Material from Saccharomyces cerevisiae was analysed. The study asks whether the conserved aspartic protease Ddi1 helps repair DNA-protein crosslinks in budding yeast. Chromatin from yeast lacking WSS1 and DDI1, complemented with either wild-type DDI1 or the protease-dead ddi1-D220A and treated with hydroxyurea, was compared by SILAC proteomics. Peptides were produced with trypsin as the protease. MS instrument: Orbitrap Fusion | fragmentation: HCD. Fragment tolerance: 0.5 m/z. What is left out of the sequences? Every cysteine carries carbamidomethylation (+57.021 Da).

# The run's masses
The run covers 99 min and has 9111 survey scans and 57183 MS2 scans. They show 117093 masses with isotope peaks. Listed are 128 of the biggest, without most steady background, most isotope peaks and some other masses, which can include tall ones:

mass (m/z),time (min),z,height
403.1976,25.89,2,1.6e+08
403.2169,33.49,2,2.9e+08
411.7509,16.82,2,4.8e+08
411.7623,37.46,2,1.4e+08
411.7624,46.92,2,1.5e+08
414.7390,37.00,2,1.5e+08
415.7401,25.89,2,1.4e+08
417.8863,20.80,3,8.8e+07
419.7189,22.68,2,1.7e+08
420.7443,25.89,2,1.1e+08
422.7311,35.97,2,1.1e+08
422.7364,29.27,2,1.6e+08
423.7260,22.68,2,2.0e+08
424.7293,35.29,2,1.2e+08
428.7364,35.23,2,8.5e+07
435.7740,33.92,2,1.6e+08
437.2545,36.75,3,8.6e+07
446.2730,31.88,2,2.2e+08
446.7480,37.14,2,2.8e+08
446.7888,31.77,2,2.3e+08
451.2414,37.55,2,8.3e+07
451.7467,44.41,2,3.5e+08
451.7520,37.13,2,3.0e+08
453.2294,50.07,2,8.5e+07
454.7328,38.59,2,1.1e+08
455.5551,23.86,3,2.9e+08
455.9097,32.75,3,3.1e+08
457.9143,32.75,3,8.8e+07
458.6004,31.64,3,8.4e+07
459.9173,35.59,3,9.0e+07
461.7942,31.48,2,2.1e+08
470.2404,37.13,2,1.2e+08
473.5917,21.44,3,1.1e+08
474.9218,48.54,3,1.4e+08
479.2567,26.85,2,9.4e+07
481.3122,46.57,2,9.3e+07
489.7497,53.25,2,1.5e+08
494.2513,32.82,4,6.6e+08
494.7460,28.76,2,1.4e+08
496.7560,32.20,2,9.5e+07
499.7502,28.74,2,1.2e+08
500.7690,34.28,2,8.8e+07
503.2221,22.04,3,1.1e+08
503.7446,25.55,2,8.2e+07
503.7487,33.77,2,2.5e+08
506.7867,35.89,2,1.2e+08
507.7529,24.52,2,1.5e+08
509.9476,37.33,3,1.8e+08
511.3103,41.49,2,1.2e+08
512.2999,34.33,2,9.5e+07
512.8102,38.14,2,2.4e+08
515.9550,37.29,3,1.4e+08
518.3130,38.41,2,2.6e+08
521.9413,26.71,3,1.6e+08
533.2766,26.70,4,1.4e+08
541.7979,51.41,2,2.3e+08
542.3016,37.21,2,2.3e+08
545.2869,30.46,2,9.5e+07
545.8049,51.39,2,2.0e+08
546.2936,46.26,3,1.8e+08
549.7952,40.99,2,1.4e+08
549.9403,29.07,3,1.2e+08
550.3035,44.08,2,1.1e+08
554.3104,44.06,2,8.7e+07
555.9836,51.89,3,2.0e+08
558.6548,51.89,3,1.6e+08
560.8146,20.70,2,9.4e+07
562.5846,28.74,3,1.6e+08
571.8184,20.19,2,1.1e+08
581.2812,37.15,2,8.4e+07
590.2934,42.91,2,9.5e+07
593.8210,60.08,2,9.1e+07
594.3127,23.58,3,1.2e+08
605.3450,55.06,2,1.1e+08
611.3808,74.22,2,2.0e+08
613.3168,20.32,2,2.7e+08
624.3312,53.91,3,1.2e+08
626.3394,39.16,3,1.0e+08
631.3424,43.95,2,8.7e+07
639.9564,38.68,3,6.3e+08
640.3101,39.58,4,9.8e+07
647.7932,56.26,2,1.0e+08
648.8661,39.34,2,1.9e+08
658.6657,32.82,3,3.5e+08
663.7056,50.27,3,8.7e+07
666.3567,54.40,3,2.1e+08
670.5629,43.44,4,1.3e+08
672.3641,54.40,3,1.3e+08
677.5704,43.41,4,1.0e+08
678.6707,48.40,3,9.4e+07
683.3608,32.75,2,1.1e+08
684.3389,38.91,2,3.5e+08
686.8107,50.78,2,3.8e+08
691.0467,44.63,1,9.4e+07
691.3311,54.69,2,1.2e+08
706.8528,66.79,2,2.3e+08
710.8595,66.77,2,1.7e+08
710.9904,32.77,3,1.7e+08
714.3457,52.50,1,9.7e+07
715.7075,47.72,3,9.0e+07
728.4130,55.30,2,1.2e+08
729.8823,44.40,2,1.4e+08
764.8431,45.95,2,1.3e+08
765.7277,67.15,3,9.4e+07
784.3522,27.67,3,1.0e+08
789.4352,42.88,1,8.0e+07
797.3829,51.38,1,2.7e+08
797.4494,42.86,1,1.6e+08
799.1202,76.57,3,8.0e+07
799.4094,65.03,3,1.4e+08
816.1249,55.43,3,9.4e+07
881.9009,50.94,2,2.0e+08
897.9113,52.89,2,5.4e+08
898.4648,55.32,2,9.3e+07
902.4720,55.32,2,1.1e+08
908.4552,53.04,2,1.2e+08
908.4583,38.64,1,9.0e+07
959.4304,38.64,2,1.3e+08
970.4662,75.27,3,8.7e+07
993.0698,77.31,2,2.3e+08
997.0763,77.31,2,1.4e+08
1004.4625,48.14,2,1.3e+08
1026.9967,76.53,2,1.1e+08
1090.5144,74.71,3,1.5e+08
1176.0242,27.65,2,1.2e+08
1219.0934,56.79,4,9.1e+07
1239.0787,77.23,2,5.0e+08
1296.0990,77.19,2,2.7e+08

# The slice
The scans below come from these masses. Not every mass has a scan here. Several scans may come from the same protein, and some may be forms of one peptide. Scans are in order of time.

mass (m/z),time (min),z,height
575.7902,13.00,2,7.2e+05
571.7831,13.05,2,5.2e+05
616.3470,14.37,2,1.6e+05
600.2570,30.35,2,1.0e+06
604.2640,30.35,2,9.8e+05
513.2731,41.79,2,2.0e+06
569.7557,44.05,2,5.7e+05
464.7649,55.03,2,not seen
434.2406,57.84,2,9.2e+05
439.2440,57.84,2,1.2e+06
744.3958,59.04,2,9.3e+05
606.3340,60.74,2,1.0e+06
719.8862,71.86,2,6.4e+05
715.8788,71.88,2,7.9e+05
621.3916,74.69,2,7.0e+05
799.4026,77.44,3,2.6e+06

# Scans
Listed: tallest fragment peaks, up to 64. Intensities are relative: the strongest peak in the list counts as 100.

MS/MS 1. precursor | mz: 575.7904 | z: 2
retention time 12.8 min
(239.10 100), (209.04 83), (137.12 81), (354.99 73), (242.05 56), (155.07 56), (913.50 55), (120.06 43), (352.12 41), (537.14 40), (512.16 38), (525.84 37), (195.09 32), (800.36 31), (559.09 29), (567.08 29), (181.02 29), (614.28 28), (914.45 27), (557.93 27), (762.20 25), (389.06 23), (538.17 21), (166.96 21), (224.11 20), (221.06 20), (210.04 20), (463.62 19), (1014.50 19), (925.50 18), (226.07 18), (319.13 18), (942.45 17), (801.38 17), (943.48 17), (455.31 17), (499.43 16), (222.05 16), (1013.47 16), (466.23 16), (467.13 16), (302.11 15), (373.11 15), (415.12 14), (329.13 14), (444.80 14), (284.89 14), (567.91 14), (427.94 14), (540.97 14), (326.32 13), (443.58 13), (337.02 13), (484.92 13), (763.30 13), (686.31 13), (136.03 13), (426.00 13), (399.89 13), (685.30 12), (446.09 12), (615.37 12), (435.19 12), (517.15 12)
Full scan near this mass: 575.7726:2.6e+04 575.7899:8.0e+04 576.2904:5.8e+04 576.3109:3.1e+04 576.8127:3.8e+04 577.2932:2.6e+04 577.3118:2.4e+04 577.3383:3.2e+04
Fragment ions: 155.07 [y1 +K[+8.0142]], 242.05 [y2 +S], 389.06 [y3 +F], 517.15 [y4 +Q], 614.28 [y5 +P], 685.30 [y6 +A], 942.45 [y8 +QE], 1013.47 [y9 +A], 209.04 [b2 +HA], 337.02 [b3 +Q], 466.23 [b4 +E], 537.14 [b5 +A], 762.20 [b7 +PQ], 137.12 [y1-18], 224.11 [y2-18], 319.13 [b3-18], 181.02 [a2], 120.06 [imm F], 615.37 [y5 13C], 763.30 [b7 13C]
Candidate sequences:
- HAQEAPQFSK[+8.0142] (prob. 0.99)

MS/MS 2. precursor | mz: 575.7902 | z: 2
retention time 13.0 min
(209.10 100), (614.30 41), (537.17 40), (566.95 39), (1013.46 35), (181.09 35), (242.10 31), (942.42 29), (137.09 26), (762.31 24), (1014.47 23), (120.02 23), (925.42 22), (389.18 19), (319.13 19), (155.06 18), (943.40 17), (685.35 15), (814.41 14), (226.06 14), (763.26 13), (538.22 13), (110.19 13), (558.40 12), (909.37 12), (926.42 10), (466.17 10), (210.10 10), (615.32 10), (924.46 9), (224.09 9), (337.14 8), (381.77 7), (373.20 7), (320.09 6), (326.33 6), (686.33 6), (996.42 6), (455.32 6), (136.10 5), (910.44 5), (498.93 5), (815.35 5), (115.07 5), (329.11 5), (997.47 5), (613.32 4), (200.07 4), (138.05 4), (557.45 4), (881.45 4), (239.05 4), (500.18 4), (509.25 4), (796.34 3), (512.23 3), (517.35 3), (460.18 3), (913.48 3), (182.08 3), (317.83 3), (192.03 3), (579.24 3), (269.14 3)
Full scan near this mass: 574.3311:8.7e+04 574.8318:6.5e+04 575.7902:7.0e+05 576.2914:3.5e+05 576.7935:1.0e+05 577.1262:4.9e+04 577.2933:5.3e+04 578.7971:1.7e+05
The same precursor as scan 1 and at about the same time. The peaks in common include scan 1's y1, y2, y3, y4, y5, y6, y8 and y9.
Fragment ions: 155.06 [y1 +K[+8.0142]], 242.10 [y2 +S], 389.18 [y3 +F], 517.35 [y4 +Q], 614.30 [y5 +P], 685.35 [y6 +A], 814.41 [y7 +E], 942.42 [y8 +Q], 1013.46 [y9 +A], 209.10 [b2 +HA], 337.14 [b3 +Q], 466.17 [b4 +E], 537.17 [b5 +A], 762.31 [b7 +PQ], 909.37 [b8 +F], 137.09 [y1-18], 224.09 [y2-18], 500.18 [y4-17], 796.34 [y7-18], 924.46 [y8-18], 925.42 [y8-17], 192.03 [b2-17], 319.13 [b3-18], 181.09 [a2], 509.25 [a5], 881.45 [a8], 566.95 [parent-18(2+)], 120.02 [imm F], 538.22 [b5 13C], 615.32 [y5 13C], 686.33 [y6 13C], 763.26 [b7 13C], 815.35 [y7 13C], 910.44 [b8 13C], 926.42 [y8-17 13C], 943.40 [y8 13C], 1014.47 [y9 13C]
Candidate sequences:
- HAQEAPQFSK[+8.0142] (prob. 0.99)

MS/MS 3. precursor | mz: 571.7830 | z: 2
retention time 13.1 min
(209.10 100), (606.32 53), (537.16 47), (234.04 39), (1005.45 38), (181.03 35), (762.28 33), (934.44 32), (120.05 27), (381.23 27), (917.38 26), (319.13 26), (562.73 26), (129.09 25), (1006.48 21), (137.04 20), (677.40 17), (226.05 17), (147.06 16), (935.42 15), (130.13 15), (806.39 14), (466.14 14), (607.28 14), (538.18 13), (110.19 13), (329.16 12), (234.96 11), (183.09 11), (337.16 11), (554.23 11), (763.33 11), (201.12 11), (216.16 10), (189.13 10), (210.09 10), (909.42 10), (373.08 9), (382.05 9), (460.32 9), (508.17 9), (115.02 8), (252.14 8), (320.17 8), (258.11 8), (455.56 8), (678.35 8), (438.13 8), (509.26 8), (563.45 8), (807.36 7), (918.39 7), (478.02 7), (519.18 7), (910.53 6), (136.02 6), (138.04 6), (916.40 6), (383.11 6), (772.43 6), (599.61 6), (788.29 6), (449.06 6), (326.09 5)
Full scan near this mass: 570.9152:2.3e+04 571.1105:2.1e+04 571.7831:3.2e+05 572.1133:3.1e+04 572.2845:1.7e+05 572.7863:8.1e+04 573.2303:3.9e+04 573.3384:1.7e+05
Relative to scan 2, this peptide measures about 8.01 Da lighter. Shared peaks include scan 2's b2, b3, b4, b5, b7 and b8. Shifted by that mass: that scan's y1 to 147.06, y2 to 234.04, y3 to 381.23, y5 to 606.32, y6 to 677.40.
Fragment ions: 147.06 [y1 +K], 234.04 [y2 +S], 381.23 [y3 +F], 606.32 [y5 +PQ], 677.40 [y6 +A], 806.39 [y7 +E], 934.44 [y8 +Q], 1005.45 [y9 +A], 209.10 [b2 +HA], 337.16 [b3 +Q], 466.14 [b4 +E], 537.16 [b5 +A], 762.28 [b7 +PQ], 909.42 [b8 +F], 129.09 [y1-18], 788.29 [y7-18], 916.40 [y8-18], 917.38 [y8-17], 319.13 [b3-18], 449.06 [b4-17], 519.18 [b5-18], 181.03 [a2], 438.13 [a4], 562.73 [parent-18(2+)], 120.05 [imm F], 382.05 [y3 13C], 538.18 [b5 13C], 607.28 [y5 13C], 678.35 [y6 13C], 763.33 [b7 13C], 807.36 [y7 13C], 910.53 [b8 13C], 918.39 [y8-17 13C], 935.42 [y8 13C], 1006.48 [y9 13C]
Candidate sequences:
- HAQEAPQFSK (prob. 0.99)

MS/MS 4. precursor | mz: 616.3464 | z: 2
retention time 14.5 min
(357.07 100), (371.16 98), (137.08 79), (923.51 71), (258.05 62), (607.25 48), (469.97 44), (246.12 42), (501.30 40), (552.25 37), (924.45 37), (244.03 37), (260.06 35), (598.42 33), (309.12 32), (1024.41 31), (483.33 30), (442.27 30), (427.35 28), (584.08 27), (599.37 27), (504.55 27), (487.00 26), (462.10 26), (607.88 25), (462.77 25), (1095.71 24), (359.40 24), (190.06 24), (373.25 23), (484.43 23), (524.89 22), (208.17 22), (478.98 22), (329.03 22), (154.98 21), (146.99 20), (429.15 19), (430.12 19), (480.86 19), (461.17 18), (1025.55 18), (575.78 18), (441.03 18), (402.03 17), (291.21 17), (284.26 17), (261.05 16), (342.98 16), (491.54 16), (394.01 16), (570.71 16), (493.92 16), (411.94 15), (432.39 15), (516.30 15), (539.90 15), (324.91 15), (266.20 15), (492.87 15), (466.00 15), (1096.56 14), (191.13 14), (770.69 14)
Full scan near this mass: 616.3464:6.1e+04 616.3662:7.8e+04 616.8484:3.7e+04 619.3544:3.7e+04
Fragment ions: 154.98 [y1 +K[+8.0142]], 284.26 [y2 +E], 483.33 [y4 +AQ], 923.51 [y8], 1024.41 [y9 +T], 1095.71 [y10 +A], 208.17 [b2 +K[+8.0142]A], 309.12 [b3 +T], 137.08 [y1-18], 266.20 [y2-18], 190.06 [b2-18], 291.21 [b3-18], 607.25 [parent-18(2+)], 924.45 [y8 13C], 1025.55 [y9 13C], 1096.56 [y10 13C]
Candidate sequences:
- K[+8.0142]ATPTELAQEK[+8.0142] (prob. 0.99)

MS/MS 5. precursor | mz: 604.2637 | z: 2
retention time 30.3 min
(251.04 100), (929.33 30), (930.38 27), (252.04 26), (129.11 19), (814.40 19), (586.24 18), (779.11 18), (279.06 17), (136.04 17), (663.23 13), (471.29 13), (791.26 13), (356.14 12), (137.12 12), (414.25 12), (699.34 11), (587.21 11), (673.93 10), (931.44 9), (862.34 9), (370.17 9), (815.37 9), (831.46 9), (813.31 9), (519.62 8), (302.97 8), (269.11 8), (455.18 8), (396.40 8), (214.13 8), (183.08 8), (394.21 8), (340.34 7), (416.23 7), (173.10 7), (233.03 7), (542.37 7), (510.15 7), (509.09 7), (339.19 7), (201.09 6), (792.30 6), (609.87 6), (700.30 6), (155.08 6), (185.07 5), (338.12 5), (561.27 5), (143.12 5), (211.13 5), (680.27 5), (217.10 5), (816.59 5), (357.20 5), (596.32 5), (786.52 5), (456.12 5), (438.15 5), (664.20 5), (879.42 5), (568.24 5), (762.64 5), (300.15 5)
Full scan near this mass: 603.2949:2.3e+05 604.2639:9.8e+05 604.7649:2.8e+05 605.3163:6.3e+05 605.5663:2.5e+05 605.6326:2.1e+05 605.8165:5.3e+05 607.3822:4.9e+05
Fragment ions: 155.08 [y1 +K[+8.0142]], 269.11 [y2 +N], 370.17 [y3 +T], 471.29 [y4 +T], 586.24 [y5 +D], 699.34 [y6 +I], 814.40 [y7 +D], 929.33 [y8 +D], 279.06 [b2 +DY], 394.21 [b3 +D], 509.09 [b4 +D], 568.24 [y5-18], 251.04 [a2], 136.04 [imm Y], 700.30 [y6 13C], 815.37 [y7 13C]
Candidate sequences:
- DYDDIDTTNK[+8.0142] (prob. 0.99)

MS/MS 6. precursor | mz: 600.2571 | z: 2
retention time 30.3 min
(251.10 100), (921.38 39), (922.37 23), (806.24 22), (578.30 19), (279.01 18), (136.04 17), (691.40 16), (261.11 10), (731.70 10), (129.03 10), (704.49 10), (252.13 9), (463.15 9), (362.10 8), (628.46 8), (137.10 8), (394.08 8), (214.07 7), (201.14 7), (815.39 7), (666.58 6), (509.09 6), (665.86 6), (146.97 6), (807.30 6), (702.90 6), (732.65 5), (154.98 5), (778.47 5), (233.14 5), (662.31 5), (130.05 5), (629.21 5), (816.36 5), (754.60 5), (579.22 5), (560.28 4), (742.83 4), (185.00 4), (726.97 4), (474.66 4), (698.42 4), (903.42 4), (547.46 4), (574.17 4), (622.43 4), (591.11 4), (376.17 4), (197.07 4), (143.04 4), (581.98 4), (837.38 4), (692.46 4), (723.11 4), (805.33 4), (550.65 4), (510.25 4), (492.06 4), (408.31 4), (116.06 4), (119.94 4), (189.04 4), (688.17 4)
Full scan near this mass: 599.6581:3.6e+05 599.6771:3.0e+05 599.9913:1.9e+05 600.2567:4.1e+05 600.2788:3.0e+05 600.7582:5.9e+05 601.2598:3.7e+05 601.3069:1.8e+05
Compared with scan 5, the neutral mass is about 8.01 Da lighter. The peaks in common include that scan's b2, b3 and b4. Shifted by that mass: that scan's y1 to 146.97, y2 to 261.11, y3 to 362.10, y4 to 463.15, y5 to 578.30.
Fragment ions: 146.97 [y1 +K], 261.11 [y2 +N], 362.10 [y3 +T], 463.15 [y4 +T], 578.30 [y5 +D], 691.40 [y6 +I], 806.24 [y7 +D], 921.38 [y8 +D], 279.01 [b2 +DY], 394.08 [b3 +D], 509.09 [b4 +D], 129.03 [y1-18], 560.28 [y5-18], 903.42 [y8-18], 376.17 [b3-18], 251.10 [a2], 136.04 [imm Y], 579.22 [y5 13C], 692.46 [y6 13C], 807.30 [y7 13C], 922.37 [y8 13C]
Candidate sequences:
- DYDDIDTTNK (prob. 0.99)

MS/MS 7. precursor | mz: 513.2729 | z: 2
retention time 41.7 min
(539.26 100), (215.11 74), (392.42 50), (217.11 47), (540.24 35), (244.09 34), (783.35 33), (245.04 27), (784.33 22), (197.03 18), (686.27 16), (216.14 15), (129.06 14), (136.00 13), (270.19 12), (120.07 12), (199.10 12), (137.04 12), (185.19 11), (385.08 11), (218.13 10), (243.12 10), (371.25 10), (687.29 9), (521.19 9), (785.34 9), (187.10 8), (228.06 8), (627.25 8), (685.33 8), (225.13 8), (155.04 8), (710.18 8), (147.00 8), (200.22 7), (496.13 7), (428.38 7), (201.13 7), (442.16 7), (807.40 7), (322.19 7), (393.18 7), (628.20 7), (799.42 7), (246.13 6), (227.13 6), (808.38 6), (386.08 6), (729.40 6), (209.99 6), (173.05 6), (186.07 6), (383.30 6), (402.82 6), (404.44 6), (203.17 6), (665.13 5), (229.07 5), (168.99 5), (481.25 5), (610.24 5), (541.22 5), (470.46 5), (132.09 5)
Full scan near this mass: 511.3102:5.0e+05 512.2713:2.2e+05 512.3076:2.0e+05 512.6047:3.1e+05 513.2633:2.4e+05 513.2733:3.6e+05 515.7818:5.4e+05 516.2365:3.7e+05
Fragment ions: 155.04 [y1 +K[+8.0142]], 270.19 [y2 +D], 371.25 [y3 +T], 442.16 [y4 +A], 539.26 [y5 +P], 686.27 [y6 +F], 783.35 [y7 +P], 392.42 [y7(2+)], 243.12 [b2 +EL], 225.13 [b2-18], 322.19 [b3-18], 215.11 [a2], 120.07 [imm F], 540.24 [y5 13C], 687.29 [y6 13C]
Candidate sequences:
- ELPFPATDK[+8.0142] (prob. 0.99)

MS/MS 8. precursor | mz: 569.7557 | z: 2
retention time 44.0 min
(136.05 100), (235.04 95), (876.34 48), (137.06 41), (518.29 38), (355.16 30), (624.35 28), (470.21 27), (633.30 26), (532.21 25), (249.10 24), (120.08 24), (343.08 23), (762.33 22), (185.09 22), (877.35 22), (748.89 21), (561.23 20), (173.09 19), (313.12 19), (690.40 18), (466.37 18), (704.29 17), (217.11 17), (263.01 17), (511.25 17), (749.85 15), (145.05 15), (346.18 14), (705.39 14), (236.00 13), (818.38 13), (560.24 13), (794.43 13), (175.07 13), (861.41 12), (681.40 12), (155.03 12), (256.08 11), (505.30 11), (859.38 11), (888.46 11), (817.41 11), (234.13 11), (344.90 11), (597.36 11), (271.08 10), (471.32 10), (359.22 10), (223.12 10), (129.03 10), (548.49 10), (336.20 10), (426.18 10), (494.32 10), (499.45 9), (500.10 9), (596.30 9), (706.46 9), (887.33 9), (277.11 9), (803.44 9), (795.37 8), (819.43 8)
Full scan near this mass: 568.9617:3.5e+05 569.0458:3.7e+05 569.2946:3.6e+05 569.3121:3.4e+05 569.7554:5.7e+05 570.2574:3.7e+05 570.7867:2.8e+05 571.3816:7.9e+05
Fragment ions: 185.09 [y1 +R[+10.0083]], 355.16 [y3 +GL], 518.29 [y4 +Y], 633.30 [y5 +D], 762.33 [y6 +E], 876.34 [y7 +N], 263.01 [b2 +DF], 859.38 [y7-17], 235.04 [a2], 120.08 [imm F], 136.05 [imm Y], 877.35 [y7 13C]
Candidate sequences:
- DFNEDYGLR[+10.0083] (prob. 0.99)

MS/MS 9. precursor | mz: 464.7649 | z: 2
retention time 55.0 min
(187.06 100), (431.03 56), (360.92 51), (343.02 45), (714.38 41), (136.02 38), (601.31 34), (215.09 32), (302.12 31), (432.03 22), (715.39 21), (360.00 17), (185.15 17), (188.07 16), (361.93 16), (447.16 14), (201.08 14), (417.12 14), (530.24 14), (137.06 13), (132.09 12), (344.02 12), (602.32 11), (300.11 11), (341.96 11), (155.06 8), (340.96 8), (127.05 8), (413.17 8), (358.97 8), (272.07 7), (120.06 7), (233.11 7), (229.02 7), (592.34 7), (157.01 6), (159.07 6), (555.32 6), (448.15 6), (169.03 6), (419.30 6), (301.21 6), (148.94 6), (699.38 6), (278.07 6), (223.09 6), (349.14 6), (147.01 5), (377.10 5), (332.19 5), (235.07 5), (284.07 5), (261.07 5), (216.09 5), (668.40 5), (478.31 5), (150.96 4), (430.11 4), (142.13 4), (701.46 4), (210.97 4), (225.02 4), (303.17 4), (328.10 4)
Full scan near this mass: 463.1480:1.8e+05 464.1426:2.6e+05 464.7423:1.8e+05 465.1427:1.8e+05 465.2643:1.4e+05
Fragment ions: 155.06 [y1 +K[+8.0142]], 302.12 [y2 +F], 417.12 [y3 +D], 530.24 [y4 +L], 601.31 [y5 +A], 714.38 [y6 +I], 215.09 [b2 +DV], 328.10 [b3 +I], 187.06 [a2], 300.11 [a3], 120.06 [imm F], 602.32 [y5 13C], 715.39 [y6 13C]
Candidate sequences:
- DVIALDFK[+8.0142] (prob. 0.99)

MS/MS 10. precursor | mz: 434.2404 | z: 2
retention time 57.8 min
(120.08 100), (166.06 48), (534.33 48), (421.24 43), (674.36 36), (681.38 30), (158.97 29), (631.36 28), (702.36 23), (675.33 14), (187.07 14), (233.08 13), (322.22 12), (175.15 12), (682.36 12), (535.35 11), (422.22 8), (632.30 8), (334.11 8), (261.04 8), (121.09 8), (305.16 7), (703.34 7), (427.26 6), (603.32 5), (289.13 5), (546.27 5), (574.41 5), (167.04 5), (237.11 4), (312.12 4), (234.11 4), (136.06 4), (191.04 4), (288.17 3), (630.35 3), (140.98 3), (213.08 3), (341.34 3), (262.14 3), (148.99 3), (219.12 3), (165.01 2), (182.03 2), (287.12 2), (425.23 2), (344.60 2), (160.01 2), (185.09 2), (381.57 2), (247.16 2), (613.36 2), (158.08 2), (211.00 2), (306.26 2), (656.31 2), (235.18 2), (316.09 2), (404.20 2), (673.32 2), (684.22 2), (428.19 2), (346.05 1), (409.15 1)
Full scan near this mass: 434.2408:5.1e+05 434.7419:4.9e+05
Fragment ions: 175.15 [y1 +R], 322.22 [y2 +F], 421.24 [y3 +V], 534.33 [y4 +L], 681.38 [y5 +F], 187.07 [b2 +DA], 334.11 [b3 +F], 546.27 [b5 +LV], 305.16 [y2-17], 158.97 [a2], 425.23 [parent-18(2+)], 120.08 [imm F], 422.22 [y3 13C], 535.35 [y4 13C], 682.36 [y5 13C]
Candidate sequences:
- DAFLVFR (prob. 0.99)

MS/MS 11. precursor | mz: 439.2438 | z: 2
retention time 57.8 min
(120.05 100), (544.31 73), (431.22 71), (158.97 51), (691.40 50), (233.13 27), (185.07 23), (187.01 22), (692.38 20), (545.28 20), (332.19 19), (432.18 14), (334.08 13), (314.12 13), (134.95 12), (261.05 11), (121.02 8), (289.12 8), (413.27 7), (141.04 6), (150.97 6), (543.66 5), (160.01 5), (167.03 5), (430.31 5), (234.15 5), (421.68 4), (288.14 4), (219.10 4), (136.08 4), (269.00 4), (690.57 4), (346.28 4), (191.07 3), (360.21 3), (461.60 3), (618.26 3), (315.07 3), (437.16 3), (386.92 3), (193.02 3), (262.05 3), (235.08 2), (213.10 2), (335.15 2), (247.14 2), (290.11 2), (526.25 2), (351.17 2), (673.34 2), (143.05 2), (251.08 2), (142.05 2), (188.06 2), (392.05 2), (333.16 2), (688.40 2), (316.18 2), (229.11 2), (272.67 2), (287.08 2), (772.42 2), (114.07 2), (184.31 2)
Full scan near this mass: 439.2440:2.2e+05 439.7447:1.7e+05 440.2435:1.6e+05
Compared with scan 10, this peptide measures about 10.01 Da heavier. Shared peaks include scan 10's b2 and b3. Shifted by that mass: that scan's y1 to 185.07, y2 to 332.19, y3 to 431.22, y4 to 544.31, y5 to 691.40.
Fragment ions: 185.07 [y1 +R[+10.0083]], 332.19 [y2 +F], 431.22 [y3 +V], 544.31 [y4 +L], 691.40 [y5 +F], 187.01 [b2 +DA], 334.08 [b3 +F], 314.12 [y2-18], 413.27 [y3-18], 526.25 [y4-18], 673.34 [y5-18], 158.97 [a2], 120.05 [imm F], 432.18 [y3 13C], 545.28 [y4 13C], 692.38 [y5 13C]
Candidate sequences:
- DAFLVFR[+10.0083] (prob. 0.99)

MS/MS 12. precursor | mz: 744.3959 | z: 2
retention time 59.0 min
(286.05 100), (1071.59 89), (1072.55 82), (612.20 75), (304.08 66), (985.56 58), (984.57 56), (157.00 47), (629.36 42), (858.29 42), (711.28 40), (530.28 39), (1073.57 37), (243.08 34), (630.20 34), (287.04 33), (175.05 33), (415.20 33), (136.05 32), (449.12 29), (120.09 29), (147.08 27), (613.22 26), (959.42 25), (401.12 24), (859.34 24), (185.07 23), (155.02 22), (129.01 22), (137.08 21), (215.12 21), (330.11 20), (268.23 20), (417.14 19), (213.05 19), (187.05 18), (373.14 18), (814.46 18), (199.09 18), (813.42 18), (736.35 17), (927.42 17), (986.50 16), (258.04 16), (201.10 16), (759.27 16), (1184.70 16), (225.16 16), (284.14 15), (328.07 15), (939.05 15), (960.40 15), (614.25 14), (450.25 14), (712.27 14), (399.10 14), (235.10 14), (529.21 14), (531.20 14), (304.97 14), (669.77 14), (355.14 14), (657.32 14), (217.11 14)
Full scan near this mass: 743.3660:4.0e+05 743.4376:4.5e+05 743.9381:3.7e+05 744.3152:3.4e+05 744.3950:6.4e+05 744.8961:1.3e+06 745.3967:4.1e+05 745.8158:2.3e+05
Fragment ions: 155.02 [y1 +K[+8.0142]], 268.23 [y2 +I], 415.20 [y3 +F], 530.28 [y4 +D], 629.36 [y5 +V], 813.42 [y7 +AI], 927.42 [y8 +N], 984.57 [y9 +G], 1071.59 [y10 +S], 1184.70 [y11 +L], 175.05 [b2 +SS], 304.08 [b3 +E], 417.14 [b4 +L], 157.00 [b2-18], 286.05 [b3-18], 399.10 [b4-18], 147.08 [a2], 657.32 [y12(2+) or b7-18], 120.09 [imm F], 531.20 [y4 13C]
Candidate sequences:
- SSELSGNAIVDFIK[+8.0142] (prob. 0.99)

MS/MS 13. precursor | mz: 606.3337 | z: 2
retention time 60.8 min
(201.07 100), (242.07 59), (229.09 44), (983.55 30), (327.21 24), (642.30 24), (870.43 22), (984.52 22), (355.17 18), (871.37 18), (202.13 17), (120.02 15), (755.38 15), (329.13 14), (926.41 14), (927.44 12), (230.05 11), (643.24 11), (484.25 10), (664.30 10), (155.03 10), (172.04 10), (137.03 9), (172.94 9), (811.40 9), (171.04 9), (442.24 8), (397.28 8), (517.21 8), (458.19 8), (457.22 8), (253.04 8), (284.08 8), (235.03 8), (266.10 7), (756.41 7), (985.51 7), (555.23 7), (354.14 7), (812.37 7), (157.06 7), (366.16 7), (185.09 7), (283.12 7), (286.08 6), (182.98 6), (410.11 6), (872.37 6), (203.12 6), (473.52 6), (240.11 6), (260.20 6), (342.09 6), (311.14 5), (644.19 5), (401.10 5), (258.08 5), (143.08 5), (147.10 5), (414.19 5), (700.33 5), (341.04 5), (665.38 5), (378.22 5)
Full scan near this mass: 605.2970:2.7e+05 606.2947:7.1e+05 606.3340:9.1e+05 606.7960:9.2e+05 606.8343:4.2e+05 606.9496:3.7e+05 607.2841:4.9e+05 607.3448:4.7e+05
Fragment ions: 155.03 [y1 +K[+8.0142]], 284.08 [y2 +E], 397.28 [y3 +L], 484.25 [y4 +S], 555.23 [y5 +A], 642.30 [y6 +S], 755.38 [y7 +I], 378.22 [y7(2+)], 870.43 [y8 +D], 983.55 [y9 +L], 229.09 [b2 +DI], 342.09 [b3 +L], 457.22 [b4 +D], 137.03 [y1-18], 266.10 [y2-18], 201.07 [a2], 700.33 [a7], 643.24 [y6 13C], 756.41 [y7 13C], 984.52 [y9 13C]
Candidate sequences:
- DILDISASLEK[+8.0142] (prob. 0.99)

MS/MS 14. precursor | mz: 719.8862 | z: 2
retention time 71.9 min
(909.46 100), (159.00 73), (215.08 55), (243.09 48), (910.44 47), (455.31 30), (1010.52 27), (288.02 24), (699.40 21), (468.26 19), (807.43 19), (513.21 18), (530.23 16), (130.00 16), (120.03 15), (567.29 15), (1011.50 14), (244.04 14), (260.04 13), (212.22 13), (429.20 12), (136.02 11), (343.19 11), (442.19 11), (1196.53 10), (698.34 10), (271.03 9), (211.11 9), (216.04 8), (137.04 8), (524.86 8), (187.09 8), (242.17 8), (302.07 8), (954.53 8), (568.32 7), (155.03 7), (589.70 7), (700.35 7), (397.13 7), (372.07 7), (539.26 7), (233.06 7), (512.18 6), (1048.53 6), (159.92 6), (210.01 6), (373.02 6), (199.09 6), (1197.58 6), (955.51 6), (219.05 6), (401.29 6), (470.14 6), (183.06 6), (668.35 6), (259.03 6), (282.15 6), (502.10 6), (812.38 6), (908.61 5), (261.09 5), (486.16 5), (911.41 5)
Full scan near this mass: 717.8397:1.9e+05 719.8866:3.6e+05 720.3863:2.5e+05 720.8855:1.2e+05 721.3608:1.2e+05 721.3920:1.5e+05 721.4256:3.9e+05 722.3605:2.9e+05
Fragment ions: 155.03 [y1 +K[+8.0142]], 212.22 [y2 +G], 343.19 [y3 +M], 442.19 [y4 +V], 513.21 [y5 +A], 699.40 [y6 +W], 812.38 [y7 +L], 909.46 [y8 +P], 455.31 [y8(2+)], 1010.52 [y9 +T], 1196.53 [y10 +W], 243.09 [b2 +LE], 429.20 [b3 +W], 530.23 [b4 +T], 512.18 [b4-18], 215.08 [a2], 401.29 [a3], 159.00 [imm W], 700.35 [y6 13C], 910.44 [y8 13C], 1011.50 [y9 13C], 1197.58 [y10 13C]
Candidate sequences:
- LEWTPLWAVMGK[+8.0142] (prob. 0.99)

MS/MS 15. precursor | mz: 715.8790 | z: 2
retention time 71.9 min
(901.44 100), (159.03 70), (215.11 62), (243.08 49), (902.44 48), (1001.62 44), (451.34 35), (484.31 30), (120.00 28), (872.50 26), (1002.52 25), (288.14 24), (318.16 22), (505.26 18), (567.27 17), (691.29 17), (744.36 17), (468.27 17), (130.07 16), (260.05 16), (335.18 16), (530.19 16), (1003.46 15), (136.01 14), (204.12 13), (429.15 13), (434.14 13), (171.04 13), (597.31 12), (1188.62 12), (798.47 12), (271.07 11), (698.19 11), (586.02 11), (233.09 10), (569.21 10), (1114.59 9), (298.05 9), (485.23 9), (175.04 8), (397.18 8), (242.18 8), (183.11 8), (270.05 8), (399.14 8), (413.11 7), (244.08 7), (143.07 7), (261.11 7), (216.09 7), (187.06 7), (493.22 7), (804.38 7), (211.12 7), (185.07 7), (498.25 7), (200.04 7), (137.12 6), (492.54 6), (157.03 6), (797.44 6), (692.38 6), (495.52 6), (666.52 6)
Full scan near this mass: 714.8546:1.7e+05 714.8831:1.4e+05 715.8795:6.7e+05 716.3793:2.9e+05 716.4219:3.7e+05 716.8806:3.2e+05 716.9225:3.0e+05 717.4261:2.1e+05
Relative to scan 14, this peptide measures about 8.01 Da lighter. Shared peaks include scan 14's b2, b3 and b4. Shifted by that mass: that scan's y2 to 204.12, y3 to 335.18, y4 to 434.14, y5 to 505.26, y6 to 691.29.
Fragment ions: 204.12 [y2 +GK], 335.18 [y3 +M], 434.14 [y4 +V], 505.26 [y5 +A], 691.29 [y6 +W], 804.38 [y7 +L], 901.44 [y8 +P], 451.34 [y8(2+)], 1002.52 [y9 +T], 1188.62 [y10 +W], 243.08 [b2 +LE], 429.15 [b3 +W], 530.19 [b4 +T], 130.07 [y1-17], 187.06 [y2-17], 318.16 [y3-17], 215.11 [a2], 159.03 [imm W], 692.38 [y6 13C], 902.44 [y8 13C], 1003.46 [y9 13C]
Candidate sequences:
- LEWTPLWAVMGK (prob. 0.99)

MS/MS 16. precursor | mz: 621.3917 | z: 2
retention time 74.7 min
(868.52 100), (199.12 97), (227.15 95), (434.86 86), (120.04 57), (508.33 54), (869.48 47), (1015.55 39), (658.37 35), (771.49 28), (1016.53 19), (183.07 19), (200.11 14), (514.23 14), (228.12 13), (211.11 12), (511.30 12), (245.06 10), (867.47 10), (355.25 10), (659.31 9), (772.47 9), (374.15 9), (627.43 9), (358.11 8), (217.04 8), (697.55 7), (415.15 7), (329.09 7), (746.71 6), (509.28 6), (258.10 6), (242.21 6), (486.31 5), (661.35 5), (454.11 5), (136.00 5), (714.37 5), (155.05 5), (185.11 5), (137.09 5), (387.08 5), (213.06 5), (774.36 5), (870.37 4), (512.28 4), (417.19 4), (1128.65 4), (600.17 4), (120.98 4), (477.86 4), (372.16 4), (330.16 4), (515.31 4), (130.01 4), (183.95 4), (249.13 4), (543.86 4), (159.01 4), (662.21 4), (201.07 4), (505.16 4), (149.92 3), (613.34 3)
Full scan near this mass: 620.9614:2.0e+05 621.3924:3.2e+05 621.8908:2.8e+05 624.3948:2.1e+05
Fragment ions: 155.05 [y1 +K[+8.0142]], 242.21 [y2 +S], 355.25 [y3 +L], 511.30 [y5 +GV], 658.37 [y6 +F], 771.49 [y7 +I], 868.52 [y8 +P], 434.86 [y8(2+)], 1015.55 [y9 +F], 508.33 [y9(2+)], 1128.65 [y10 +L], 227.15 [b2 +LL], 374.15 [b3 +F], 199.12 [a2], 120.04 [imm F], 512.28 [y5 13C], 659.31 [y6 13C], 772.47 [y7 13C], 869.48 [y8 13C], 1016.53 [y9 13C]
Candidate sequences:
- LLFPIFGVLSK[+8.0142] (prob. 0.99)

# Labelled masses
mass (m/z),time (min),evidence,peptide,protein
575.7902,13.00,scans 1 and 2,HAQEAPQFSK[+8.0142],FMP52
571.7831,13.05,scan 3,HAQEAPQFSK,FMP52
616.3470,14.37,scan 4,K[+8.0142]ATPTELAQEK[+8.0142],SEC7
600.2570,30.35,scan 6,DYDDIDTTNK,SEC7
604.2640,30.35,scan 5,DYDDIDTTNK[+8.0142],SEC7
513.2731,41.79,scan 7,ELPFPATDK[+8.0142],FMP52
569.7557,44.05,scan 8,DFNEDYGLR[+10.0083],SEC7
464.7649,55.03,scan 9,DVIALDFK[+8.0142],FMP52
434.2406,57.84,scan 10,DAFLVFR,SEC7
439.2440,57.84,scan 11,DAFLVFR[+10.0083],SEC7
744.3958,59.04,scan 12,SSELSGNAIVDFIK[+8.0142],SEC7
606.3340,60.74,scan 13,DILDISASLEK[+8.0142],FMP52
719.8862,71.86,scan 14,LEWTPLWAVMGK[+8.0142],SEC7
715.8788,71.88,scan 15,LEWTPLWAVMGK,SEC7
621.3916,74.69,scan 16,LLFPIFGVLSK[+8.0142],SEC7
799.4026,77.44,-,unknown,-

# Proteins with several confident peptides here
- Scans 1, 2, 3, 7, 9 and 13: 4 peptides of Protein FMP52, mitochondrial (FMP52, P40008). These scans cover residues 19-28, 36-44, 135-142 and 218-228 of its 231 residues.
- Scans 4, 5, 6, 8, 10, 11, 12, 14, 15 and 16: 7 peptides of ADP-ribosylation factor guanine nucleotide-exchange factor SEC7 (SEC7, P11075). These scans cover residues 499-505, 1106-1115, 1238-1248, 1278-1291, 1331-1342, 1585-1595 and 1866-1874 of its 2009 residues.